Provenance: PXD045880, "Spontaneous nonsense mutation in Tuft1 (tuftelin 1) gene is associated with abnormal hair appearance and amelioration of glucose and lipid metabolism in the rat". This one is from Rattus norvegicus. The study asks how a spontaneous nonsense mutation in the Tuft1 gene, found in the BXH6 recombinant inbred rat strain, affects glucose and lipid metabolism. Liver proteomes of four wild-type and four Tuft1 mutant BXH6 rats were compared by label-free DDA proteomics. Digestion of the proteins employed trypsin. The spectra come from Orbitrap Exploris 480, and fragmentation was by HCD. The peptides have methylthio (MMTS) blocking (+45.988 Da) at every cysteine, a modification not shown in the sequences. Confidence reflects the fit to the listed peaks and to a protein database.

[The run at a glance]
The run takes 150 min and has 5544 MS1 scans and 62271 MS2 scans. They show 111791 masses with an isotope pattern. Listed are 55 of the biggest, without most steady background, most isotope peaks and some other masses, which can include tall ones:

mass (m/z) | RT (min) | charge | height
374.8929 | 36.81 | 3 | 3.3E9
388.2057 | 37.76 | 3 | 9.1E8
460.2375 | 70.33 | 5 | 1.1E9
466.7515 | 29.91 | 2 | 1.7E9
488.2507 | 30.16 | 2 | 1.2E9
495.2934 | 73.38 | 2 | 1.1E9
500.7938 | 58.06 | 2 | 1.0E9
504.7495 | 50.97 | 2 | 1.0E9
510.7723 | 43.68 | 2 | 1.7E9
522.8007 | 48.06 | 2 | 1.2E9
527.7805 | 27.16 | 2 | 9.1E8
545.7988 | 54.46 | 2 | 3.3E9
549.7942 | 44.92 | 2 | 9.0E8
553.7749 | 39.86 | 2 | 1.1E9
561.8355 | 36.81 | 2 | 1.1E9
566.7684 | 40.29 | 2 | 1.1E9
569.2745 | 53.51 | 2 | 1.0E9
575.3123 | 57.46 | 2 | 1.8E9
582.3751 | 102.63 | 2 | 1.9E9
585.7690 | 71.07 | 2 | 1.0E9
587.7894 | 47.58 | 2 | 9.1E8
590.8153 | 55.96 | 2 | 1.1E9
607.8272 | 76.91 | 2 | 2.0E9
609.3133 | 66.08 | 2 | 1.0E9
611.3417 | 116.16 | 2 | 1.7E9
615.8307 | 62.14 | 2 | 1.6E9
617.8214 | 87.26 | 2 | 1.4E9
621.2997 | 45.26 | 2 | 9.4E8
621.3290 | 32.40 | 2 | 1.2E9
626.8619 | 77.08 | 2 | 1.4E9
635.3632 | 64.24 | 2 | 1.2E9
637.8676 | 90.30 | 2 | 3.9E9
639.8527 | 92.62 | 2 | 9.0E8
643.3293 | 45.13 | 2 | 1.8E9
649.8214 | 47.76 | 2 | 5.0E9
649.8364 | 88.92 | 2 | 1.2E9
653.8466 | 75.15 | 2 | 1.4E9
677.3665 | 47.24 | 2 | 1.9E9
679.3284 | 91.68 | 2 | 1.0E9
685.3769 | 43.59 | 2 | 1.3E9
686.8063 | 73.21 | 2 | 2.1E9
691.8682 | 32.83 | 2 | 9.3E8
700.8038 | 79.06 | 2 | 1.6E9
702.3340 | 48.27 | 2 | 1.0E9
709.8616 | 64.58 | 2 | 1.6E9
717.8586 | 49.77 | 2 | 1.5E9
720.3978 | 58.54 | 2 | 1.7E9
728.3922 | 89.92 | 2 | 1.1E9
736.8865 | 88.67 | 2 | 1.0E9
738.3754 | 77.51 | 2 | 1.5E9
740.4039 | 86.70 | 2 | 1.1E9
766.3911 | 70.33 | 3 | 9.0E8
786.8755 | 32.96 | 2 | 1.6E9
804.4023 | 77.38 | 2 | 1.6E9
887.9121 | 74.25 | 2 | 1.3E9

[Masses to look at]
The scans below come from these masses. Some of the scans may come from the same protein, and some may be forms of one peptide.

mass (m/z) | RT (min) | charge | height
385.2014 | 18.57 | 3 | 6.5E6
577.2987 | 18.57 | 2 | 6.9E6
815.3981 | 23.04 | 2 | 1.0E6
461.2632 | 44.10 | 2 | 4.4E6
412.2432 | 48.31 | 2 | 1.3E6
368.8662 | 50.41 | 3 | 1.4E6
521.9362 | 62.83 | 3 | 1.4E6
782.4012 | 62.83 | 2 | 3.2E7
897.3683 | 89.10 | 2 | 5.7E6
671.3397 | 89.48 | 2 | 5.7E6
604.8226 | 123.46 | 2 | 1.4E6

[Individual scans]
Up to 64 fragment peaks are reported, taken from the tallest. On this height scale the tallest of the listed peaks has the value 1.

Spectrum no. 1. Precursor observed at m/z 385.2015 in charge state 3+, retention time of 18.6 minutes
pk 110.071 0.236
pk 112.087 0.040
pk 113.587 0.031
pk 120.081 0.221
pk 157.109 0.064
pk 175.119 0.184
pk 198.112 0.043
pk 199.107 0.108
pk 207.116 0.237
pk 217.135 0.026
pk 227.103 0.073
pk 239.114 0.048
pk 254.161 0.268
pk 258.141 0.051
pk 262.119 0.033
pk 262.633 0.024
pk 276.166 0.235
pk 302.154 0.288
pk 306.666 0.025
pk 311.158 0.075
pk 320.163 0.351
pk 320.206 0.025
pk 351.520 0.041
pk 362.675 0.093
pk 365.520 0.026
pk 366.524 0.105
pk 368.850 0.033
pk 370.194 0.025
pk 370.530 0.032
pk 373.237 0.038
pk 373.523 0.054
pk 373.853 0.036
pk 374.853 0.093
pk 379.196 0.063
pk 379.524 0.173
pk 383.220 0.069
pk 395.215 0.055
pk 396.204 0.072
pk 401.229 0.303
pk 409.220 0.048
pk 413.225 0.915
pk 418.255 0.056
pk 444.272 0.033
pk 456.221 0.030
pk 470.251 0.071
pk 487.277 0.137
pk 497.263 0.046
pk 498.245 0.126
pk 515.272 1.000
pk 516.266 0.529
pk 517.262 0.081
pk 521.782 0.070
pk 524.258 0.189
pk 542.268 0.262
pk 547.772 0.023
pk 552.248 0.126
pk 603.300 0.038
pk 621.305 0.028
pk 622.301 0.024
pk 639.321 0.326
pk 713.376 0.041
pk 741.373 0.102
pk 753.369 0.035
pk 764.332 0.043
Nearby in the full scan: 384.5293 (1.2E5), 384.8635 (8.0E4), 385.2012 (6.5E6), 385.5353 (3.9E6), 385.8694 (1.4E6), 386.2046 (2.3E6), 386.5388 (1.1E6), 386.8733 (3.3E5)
Ions assigned: [(175.119, "y1"), (276.166, "y2"), (413.225, "y3"), (207.116, "y3++"), (542.268, "y4"), (639.321, "y5"), (320.163, "y5++"), (753.369, "y6"), (254.161, "b2"), (401.229, "b3"), (515.272, "b4"), (258.141, "b4++"), (306.666, "b5++"), (741.373, "b6"), (157.109, "y1-H2O"), (395.215, "y3-H2O"), (198.112, "y3-H2O++"), (524.258, "y4-H2O"), (262.633, "y4-H2O++"), (621.305, "y5-H2O"), (311.158, "y5-H2O++"), (383.220, "b3-H2O"), (497.263, "b4-H2O"), (498.245, "b4-NH3"), (362.675, "b6-NH3++"), (373.237, "a3"), (487.277, "a4"), (713.376, "a6"), (379.196, "p-H2O+++"), (379.524, "p-NH3+++"), (199.107, "int. PE-CO"), (227.103, "int. PE"), (239.114, "int. HT"), (262.119, "int. FN"), (456.221, "int. PFNP"), (110.071, "imm. H"), (112.087, "imm. R-NH3"), (120.081, "imm. F")]
Possible identities:
- RPFNPEHTR [almost certain, 99%]
Protein: Alpha-1-antiproteinase (Serpina1, P17475)

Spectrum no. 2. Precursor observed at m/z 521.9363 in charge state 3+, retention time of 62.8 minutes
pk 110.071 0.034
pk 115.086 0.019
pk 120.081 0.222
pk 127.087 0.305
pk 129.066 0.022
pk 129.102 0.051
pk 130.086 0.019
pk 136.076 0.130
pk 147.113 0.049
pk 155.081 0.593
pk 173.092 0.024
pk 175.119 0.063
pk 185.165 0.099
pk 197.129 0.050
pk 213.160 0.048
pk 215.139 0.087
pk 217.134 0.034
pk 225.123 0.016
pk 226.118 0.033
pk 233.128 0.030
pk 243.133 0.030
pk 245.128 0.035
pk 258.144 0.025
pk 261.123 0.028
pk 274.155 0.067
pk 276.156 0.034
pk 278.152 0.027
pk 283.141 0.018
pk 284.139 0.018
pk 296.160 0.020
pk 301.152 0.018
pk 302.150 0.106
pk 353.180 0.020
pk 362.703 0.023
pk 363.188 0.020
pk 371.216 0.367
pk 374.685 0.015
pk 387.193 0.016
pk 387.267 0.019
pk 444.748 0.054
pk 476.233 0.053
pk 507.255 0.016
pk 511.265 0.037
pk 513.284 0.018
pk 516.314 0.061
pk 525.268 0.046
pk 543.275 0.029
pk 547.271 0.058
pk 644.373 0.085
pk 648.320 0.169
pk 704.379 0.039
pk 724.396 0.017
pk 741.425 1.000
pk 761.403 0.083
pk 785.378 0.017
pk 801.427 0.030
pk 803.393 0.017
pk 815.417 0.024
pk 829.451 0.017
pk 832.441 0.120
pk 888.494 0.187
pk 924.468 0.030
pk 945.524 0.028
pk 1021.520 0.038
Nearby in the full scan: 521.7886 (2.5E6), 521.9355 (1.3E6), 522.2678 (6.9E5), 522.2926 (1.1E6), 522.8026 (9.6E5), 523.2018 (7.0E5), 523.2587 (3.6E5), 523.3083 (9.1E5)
Ions assigned: [(147.113, "y1"), (276.156, "y2"), (476.233, "y4"), (547.271, "y5"), (648.320, "y6"), (761.403, "y7"), (924.468, "y8"), (1021.520, "y9"), (511.265, "y9++"), (243.133, "b2"), (543.275, "b6"), (803.393, "b8"), (129.102, "y1-H2O"), (130.086, "y1-NH3"), (258.144, "y2-H2O"), (225.123, "b2-H2O"), (296.160, "b3-H2O"), (353.180, "b4-H2O"), (525.268, "b6-H2O"), (785.378, "b8-H2O"), (215.139, "a2"), (301.152, "int. AGAT"), (136.076, "imm. Y")]
Possible identities:
- EIAGATPYITAAEEK [almost certain, 99%]
Protein: MICOS complex subunit Mic60 (Immt, Q3KR86)
Likely co-fragmented peptide: GPFPQELVR (2+, m/z 521.79): b2 155.081, y1 175.119, b3 302.150, y4 516.314, y5 644.373, y6 741.425, y7 888.494

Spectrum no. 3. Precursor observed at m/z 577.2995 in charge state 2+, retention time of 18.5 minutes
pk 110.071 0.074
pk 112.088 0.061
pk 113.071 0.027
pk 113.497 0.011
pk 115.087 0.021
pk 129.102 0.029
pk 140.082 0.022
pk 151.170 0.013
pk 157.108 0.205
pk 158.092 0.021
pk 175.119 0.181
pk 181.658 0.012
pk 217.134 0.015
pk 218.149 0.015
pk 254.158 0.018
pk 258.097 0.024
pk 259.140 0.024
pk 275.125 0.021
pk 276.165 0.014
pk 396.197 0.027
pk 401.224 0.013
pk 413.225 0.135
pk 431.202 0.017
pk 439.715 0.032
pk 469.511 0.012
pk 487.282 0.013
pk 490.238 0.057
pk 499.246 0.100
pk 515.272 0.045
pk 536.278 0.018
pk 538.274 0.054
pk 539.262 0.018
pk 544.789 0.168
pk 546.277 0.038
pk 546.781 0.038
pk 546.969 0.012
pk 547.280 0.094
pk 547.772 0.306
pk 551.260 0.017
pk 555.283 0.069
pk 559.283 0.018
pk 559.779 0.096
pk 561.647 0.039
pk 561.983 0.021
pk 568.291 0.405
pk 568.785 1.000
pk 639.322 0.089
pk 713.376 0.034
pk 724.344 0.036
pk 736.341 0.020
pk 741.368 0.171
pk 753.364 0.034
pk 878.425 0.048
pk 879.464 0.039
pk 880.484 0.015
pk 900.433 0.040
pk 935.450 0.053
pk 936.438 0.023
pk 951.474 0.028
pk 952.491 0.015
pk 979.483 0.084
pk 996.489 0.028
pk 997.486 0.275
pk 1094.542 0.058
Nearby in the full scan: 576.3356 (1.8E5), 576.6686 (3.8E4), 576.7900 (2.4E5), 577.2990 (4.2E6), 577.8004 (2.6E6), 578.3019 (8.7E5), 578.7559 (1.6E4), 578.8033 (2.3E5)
Same neutral mass as scan 1, in a different charge state and at about the same time. Shared peaks include that scan's b3, b4, b6, y1, y2, y3, y5 and y6.
Ions assigned: [(175.119, "y1"), (276.165, "y2"), (413.225, "y3"), (639.322, "y5"), (753.364, "y6"), (900.433, "y7"), (997.486, "y8"), (499.246, "y8++"), (254.158, "b2"), (401.224, "b3"), (515.272, "b4"), (741.368, "b6"), (878.425, "b7"), (439.715, "b7++"), (979.483, "b8"), (490.238, "b8++"), (157.108, "y1-H2O"), (158.092, "y1-NH3"), (259.140, "y2-NH3"), (396.197, "y3-NH3"), (736.341, "y6-NH3"), (724.344, "b6-NH3"), (431.202, "b7-NH3++"), (713.376, "a6"), (951.474, "a8"), (568.291, "p-H2O++"), (568.785, "p-NH3++"), (110.071, "imm. H"), (112.088, "imm. R-NH3")]
Possible identities:
- RPFNPEHTR [almost certain, 99%]
Protein: Alpha-1-antiproteinase (Serpina1, P17475)

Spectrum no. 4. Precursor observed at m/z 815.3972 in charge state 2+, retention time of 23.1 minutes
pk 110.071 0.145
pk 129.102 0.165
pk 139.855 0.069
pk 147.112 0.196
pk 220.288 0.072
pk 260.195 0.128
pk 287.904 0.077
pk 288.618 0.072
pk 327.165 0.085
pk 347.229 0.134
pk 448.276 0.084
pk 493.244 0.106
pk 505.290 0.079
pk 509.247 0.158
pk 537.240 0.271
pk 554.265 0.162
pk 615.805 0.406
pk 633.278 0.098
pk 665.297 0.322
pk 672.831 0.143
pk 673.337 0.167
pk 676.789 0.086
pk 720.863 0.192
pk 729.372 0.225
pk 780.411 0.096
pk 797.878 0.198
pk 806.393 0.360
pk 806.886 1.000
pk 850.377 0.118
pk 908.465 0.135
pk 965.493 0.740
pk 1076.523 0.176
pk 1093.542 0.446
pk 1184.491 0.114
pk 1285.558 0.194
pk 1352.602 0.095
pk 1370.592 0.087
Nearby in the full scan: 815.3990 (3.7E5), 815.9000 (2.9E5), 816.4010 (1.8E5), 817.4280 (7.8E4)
Ions assigned: [(147.112, "y1"), (260.195, "y2"), (347.229, "y3"), (448.276, "y4"), (505.290, "y5"), (780.411, "y8"), (908.465, "y10"), (965.493, "y11"), (1093.542, "y12"), (615.805, "y13++"), (672.831, "y14++"), (729.372, "y15++"), (537.240, "b5"), (665.297, "b6"), (850.377, "b9"), (1370.592, "b15"), (129.102, "y1-H2O"), (1076.523, "y12-NH3"), (720.863, "y15-NH3++"), (633.278, "b14-H2O++"), (676.789, "b15-H2O++"), (509.247, "a5"), (806.393, "p-H2O++"), (806.886, "p-NH3++"), (110.071, "imm. H"), (673.337, "y14++ isotope")]
Possible identities:
- GDLNHQGGASTSGTSLK [almost certain, 99%]
Protein: Tether containing UBX domain for GLUT4 (Aspscr1, A6HLH6)

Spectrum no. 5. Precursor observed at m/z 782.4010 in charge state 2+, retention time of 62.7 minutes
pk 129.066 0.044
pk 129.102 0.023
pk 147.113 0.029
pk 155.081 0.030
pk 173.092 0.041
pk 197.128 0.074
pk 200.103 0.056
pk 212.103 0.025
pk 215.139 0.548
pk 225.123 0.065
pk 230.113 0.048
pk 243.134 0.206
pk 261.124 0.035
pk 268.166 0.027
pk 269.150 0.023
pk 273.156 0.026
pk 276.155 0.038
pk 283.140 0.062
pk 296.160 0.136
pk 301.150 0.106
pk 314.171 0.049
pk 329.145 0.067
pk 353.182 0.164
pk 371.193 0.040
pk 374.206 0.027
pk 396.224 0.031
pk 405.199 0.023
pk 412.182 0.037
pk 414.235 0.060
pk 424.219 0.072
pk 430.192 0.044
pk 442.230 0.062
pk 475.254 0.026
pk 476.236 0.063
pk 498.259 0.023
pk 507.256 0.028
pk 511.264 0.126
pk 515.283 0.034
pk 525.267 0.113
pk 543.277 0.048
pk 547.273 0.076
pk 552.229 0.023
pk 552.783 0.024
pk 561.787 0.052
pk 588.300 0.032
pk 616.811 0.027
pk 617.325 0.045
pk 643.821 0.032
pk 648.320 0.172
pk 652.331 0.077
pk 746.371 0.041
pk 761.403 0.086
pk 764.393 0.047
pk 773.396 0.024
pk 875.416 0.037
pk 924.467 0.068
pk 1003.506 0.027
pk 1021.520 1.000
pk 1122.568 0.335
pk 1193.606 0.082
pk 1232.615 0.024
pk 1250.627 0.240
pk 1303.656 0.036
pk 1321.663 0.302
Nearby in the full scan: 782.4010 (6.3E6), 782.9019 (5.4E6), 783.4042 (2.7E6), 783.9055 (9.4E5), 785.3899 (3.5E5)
Same neutral mass as scan 2, in a different charge state and at about the same time. Shared peaks include scan 2's y2, y4, y5, y6, y7, y8, y9 and y9++.
Ions assigned: [(147.113, "y1"), (276.155, "y2"), (405.199, "y3"), (476.236, "y4"), (547.273, "y5"), (648.320, "y6"), (761.403, "y7"), (924.467, "y8"), (1021.520, "y9"), (511.264, "y9++"), (1122.568, "y10"), (561.787, "y10++"), (1193.606, "y11"), (1250.627, "y12"), (1321.663, "y13"), (243.134, "b2"), (314.171, "b3"), (371.193, "b4"), (442.230, "b5"), (543.277, "b6"), (129.102, "y1-H2O"), (1003.506, "y9-H2O"), (552.783, "y10-H2O++"), (588.300, "y11-H2O++"), (1232.615, "y12-H2O"), (616.811, "y12-H2O++"), (1303.656, "y13-H2O"), (652.331, "y13-H2O++"), (225.123, "b2-H2O"), (296.160, "b3-H2O"), (353.182, "b4-H2O"), (424.219, "b5-H2O"), (525.267, "b6-H2O"), (215.139, "a2"), (414.235, "a5"), (515.283, "a6"), (773.396, "p-H2O++"), (129.066, "int. AG"), (155.081, "int. AT-H2O"), (173.092, "int. AT"), (200.103, "int. AGA"), (212.103, "int. GAT-H2O"), (230.113, "int. GAT"), (261.124, "int. PY"), (301.150, "int. AGAT"), (374.206, "int. PYI"), (475.254, "int. TPYI"), (617.325, "int. PYITAA")]
Possible identities:
- EIAGATPYITAAEEK [almost certain, 99%]
Protein: MICOS complex subunit Mic60 (Immt, Q3KR86)

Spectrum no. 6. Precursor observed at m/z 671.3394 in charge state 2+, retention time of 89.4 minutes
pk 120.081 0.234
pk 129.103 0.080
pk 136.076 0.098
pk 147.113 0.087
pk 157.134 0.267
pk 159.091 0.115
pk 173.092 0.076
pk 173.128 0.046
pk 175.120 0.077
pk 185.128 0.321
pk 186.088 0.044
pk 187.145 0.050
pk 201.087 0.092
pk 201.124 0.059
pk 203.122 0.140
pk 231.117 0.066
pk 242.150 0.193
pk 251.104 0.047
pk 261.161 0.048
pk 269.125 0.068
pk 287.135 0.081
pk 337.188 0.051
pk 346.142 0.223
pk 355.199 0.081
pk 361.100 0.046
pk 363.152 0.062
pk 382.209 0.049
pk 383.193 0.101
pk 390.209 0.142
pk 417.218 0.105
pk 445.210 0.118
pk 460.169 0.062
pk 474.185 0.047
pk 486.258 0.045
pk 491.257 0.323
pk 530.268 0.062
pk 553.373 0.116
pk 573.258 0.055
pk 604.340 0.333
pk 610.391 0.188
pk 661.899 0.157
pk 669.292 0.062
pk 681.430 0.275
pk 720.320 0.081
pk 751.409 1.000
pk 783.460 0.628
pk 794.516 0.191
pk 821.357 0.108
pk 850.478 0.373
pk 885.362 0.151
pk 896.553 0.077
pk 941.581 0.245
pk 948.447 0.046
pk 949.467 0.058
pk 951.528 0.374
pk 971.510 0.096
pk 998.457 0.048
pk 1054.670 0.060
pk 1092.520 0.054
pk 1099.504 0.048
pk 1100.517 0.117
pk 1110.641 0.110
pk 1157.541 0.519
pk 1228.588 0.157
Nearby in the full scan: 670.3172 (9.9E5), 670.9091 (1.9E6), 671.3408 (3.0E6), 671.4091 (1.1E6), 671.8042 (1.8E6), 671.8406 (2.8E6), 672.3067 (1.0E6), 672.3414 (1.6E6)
Ions assigned: [(175.120, "y1"), (390.209, "y4"), (491.257, "y5"), (604.340, "y6"), (751.409, "y7"), (850.478, "y8"), (951.528, "y9"), (1100.517, "y10"), (1157.541, "y11"), (1228.588, "y12"), (185.128, "b2"), (242.150, "b3"), (474.185, "b5-H2O"), (573.258, "b6-H2O"), (720.320, "b7-H2O"), (157.134, "a2"), (173.128, "int. TV-CO"), (201.124, "int. TV"), (261.161, "int. FI"), (120.081, "imm. F")]
Possible identities:
- LAGCTVFITGASR [almost certain, 99%]
Protein: Hydroxysteroid dehydrogenase-like protein 2 (Hsdl2, Q4V8F9)
Likely co-fragmented peptide: QGTIFLAGPPLVK (2+, m/z 670.90): y1 147.113, b2 186.088, b3 287.135, y5 553.373, y6 610.391, y7 681.430, y8 794.516, y9 941.581, y10 1054.670

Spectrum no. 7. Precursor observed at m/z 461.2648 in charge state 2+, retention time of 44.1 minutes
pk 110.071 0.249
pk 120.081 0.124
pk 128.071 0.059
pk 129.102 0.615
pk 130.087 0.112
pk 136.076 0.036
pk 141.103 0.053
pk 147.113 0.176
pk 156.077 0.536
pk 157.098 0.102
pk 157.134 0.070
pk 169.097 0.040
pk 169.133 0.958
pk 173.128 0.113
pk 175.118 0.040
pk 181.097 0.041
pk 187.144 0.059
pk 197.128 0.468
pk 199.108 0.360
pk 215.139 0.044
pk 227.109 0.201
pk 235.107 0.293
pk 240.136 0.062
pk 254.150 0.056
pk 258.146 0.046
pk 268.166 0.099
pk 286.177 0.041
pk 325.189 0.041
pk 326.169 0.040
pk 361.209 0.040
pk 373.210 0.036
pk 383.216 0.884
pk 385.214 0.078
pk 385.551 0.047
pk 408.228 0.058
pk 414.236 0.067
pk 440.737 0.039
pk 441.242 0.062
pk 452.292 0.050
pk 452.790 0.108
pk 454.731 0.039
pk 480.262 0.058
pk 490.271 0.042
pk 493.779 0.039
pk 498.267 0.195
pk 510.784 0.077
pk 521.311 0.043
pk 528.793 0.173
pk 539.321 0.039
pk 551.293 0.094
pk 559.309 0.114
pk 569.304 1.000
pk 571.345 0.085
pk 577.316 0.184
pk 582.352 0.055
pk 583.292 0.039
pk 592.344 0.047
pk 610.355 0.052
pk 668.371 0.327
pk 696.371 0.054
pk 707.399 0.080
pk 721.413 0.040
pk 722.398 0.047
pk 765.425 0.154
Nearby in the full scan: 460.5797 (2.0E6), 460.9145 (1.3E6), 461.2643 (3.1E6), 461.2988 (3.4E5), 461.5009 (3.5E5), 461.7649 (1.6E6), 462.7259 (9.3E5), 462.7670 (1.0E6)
Ions assigned: [(175.118, "y1"), (383.216, "y3"), (480.262, "y4"), (721.413, "y6"), (361.209, "y6++"), (539.321, "b5"), (610.355, "b6"), (521.311, "b5-H2O"), (592.344, "b6-H2O"), (173.128, "a2"), (110.071, "imm. H")]
Possible identities:
- SIQIPAHR [about even, 45%]
Protein: DENN domain containing 4A (Dennd4a, D4A518), if the peptide is right

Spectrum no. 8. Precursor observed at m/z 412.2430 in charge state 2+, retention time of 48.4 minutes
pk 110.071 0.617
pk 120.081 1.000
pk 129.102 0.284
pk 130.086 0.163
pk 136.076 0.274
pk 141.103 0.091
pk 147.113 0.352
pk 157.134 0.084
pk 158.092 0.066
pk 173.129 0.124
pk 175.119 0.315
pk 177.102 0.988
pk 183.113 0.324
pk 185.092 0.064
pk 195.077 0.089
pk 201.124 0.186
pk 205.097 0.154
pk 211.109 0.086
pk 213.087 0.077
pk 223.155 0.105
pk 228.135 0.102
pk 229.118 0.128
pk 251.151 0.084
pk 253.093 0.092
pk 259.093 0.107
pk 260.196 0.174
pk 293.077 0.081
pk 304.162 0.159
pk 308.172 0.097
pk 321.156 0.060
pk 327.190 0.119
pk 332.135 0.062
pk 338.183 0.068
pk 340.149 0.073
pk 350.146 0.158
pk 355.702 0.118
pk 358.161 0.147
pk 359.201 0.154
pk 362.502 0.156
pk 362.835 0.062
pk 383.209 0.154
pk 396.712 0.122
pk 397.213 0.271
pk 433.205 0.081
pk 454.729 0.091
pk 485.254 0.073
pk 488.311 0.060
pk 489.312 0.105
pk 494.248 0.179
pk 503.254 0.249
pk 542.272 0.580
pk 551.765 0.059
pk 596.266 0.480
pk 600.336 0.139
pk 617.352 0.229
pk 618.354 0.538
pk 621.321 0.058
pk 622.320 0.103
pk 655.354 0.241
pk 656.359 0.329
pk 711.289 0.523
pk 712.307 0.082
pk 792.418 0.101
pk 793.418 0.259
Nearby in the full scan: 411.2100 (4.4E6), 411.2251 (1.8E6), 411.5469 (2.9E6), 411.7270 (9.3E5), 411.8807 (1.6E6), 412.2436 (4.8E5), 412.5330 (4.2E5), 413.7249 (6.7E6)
Ions assigned: [(175.119, "y1"), (355.702, "y6++"), (251.151, "b2"), (308.172, "b3"), (158.092, "y1-NH3"), (223.155, "a2"), (110.071, "imm. H")]
Possible identities:
- LHGEVLR [about even, 45%]
- LHGEVIR [about even, 45%]
Protein: Unconventional myosin-IXb (Myo9b, Q63358) (or a close relative)

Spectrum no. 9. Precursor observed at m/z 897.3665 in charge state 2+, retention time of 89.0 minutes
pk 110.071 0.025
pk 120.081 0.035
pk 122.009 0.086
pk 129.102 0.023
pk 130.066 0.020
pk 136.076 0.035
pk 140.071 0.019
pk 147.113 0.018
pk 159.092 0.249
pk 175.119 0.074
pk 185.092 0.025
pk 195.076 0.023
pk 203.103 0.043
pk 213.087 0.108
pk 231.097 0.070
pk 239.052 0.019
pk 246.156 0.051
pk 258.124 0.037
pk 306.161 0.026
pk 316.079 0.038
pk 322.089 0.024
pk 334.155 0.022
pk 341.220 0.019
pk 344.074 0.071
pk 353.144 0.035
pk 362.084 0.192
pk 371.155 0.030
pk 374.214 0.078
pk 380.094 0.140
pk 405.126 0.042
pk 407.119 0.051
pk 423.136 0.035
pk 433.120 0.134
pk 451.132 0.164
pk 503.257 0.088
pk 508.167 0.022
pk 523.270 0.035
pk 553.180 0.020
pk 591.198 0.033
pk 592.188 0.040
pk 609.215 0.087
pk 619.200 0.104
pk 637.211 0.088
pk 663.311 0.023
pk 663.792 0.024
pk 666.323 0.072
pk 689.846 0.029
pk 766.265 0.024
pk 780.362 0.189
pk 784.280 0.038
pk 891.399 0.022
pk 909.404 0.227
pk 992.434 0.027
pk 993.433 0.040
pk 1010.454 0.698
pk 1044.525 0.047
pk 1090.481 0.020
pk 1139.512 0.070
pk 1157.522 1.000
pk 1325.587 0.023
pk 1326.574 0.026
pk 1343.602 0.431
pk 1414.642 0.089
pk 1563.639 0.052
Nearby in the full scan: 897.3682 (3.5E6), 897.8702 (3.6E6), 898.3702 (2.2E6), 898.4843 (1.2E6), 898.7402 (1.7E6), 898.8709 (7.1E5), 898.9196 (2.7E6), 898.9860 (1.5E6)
Ions assigned: [(175.119, "y1"), (246.156, "y2"), (374.214, "y3"), (503.257, "y4"), (666.323, "y5"), (780.362, "y6"), (909.404, "y7"), (1010.454, "y8"), (1157.522, "y9"), (1343.602, "y10"), (1414.642, "y11"), (1563.639, "y12"), (231.097, "b2"), (380.094, "b3"), (451.132, "b4"), (637.211, "b5"), (784.280, "b6"), (891.399, "y7-H2O"), (992.434, "y8-H2O"), (993.433, "y8-NH3"), (1139.512, "y9-H2O"), (1325.587, "y10-H2O"), (1326.574, "y10-NH3"), (663.792, "y10-NH3++"), (213.087, "b2-H2O"), (362.084, "b3-H2O"), (433.120, "b4-H2O"), (619.200, "b5-H2O"), (766.265, "b6-H2O"), (203.103, "a2"), (423.136, "a4"), (609.215, "a5"), (258.124, "int. AW"), (306.161, "int. WF-CO"), (322.089, "int. TCA"), (334.155, "int. WF"), (407.119, "int. CAW"), (508.167, "int. TCAW"), (120.081, "imm. F"), (136.076, "imm. Y"), (159.092, "imm. W")]
Possible identities:
- ETCAWFTENYEQAR [almost certain, 99%]
Protein: GDP-L-fucose synthase (Gfus, A6HS39)

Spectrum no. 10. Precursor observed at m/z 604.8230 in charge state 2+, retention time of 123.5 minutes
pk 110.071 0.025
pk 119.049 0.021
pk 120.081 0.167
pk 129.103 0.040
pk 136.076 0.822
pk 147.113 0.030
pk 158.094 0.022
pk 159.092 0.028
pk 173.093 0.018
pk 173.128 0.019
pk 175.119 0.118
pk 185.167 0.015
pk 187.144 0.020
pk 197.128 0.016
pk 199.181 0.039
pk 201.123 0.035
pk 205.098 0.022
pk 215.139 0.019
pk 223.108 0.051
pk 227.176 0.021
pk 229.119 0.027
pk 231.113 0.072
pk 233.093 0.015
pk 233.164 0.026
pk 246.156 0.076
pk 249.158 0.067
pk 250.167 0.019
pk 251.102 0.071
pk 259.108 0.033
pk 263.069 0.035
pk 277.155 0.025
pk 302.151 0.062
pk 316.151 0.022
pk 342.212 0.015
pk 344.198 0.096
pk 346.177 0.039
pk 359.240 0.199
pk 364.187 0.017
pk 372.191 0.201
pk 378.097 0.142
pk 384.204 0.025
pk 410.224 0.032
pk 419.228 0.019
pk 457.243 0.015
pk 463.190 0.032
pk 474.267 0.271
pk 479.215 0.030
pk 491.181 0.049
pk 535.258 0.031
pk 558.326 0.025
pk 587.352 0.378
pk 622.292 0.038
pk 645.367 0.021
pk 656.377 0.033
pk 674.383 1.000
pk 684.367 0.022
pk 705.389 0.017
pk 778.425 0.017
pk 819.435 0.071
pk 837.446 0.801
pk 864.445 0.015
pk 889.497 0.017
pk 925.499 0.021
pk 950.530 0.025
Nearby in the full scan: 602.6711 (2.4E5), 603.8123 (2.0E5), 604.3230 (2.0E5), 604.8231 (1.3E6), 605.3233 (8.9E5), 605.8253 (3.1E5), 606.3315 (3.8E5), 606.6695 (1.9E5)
Ions assigned: [(175.119, "y1"), (246.156, "y2"), (359.240, "y3"), (474.267, "y4"), (587.352, "y5"), (674.383, "y6"), (837.446, "y7"), (419.228, "y7++"), (950.530, "y8"), (259.108, "b2"), (372.191, "b3"), (535.258, "b4"), (622.292, "b5"), (158.094, "y1-NH3"), (342.212, "y3-NH3"), (457.243, "y4-NH3"), (656.377, "y6-H2O"), (819.435, "y7-H2O"), (410.224, "y7-H2O++"), (231.113, "a2"), (344.198, "a3"), (173.128, "int. SL-CO"), (201.123, "int. SL"), (223.108, "int. YS-CO"), (229.119, "int. LD"), (233.093, "int. YS-H2O"), (249.158, "int. IY-CO"), (251.102, "int. YS"), (277.155, "int. IY"), (316.151, "int. SLD"), (346.177, "int. IYS-H2O"), (364.187, "int. IYS"), (479.215, "int. YSLD"), (120.081, "imm. F"), (136.076, "imm. Y")]
Possible identities:
- [-17.0265]-QFIYSLDLAR [almost certain, 99%]
Protein: GDP-L-fucose synthase (Gfus, A6HS39)

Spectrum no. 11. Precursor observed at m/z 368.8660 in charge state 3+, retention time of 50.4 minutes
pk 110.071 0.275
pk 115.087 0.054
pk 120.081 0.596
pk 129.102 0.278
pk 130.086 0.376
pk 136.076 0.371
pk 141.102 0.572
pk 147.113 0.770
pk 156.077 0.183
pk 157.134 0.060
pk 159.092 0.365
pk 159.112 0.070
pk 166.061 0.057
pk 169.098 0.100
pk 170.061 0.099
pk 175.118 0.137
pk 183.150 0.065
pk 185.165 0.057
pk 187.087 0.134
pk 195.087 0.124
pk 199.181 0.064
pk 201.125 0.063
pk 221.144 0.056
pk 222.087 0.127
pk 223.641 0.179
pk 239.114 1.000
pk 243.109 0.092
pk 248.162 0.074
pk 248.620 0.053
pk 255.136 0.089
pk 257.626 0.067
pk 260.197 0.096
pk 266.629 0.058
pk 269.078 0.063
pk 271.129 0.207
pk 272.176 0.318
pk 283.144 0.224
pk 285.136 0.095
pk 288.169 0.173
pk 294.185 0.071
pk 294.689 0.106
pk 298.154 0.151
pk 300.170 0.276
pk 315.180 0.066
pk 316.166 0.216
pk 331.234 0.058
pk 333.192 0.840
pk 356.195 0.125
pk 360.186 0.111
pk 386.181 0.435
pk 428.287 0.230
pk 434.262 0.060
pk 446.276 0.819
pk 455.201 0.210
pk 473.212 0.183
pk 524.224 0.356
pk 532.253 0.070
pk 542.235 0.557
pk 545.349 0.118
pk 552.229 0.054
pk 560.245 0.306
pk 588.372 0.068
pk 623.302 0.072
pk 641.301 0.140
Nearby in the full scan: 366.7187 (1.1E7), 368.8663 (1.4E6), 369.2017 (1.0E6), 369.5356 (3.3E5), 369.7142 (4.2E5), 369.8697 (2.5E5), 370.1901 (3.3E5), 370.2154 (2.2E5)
Ions assigned: [(147.113, "y1"), (333.192, "y2"), (446.276, "y3"), (223.641, "y3++"), (545.349, "y4"), (239.114, "b2"), (386.181, "b3"), (473.212, "b4"), (560.245, "b5"), (129.102, "y1-H2O"), (130.086, "y1-NH3"), (315.180, "y2-H2O"), (316.166, "y2-NH3"), (455.201, "b4-H2O"), (542.235, "b5-H2O"), (641.301, "b6-H2O"), (532.253, "a5"), (272.176, "int. LW-CO"), (285.136, "int. HF"), (300.170, "int. LW"), (110.071, "imm. H"), (120.081, "imm. F"), (159.092, "imm. W")]
Possible identities:
- THFSSVLWK [almost certain, 99%]
Protein: Dehydrogenase/reductase SDR family member 4 (Dhrs4, Q8VID1)

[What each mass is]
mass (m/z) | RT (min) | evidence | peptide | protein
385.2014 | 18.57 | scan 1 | RPFNPEHTR | Serpina1
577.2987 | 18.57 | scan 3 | RPFNPEHTR | Serpina1
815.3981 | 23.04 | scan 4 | GDLNHQGGASTSGTSLK | Aspscr1
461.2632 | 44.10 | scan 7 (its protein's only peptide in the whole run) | SIQIPAHR (only a guess) | Dennd4a, if the peptide is right (rests on one peptide)
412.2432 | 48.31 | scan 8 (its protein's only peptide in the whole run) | LHGEVLR (I or L uncertain) | Myo9b (or a close relative) (rests on one peptide)
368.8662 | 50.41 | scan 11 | THFSSVLWK | Dhrs4
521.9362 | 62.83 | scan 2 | EIAGATPYITAAEEK | Immt
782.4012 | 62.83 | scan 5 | EIAGATPYITAAEEK | Immt
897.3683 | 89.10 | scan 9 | ETCAWFTENYEQAR | Gfus
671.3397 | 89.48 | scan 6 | LAGCTVFITGASR | Hsdl2
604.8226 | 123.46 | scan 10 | [-17.0265]-QFIYSLDLAR | Gfus

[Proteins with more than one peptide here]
- Scans 9 and 10: 2 peptides of GDP-L-fucose synthase (Gfus, A6HS39). These scans cover residues 216-225 and 307-320 of its 321 residues.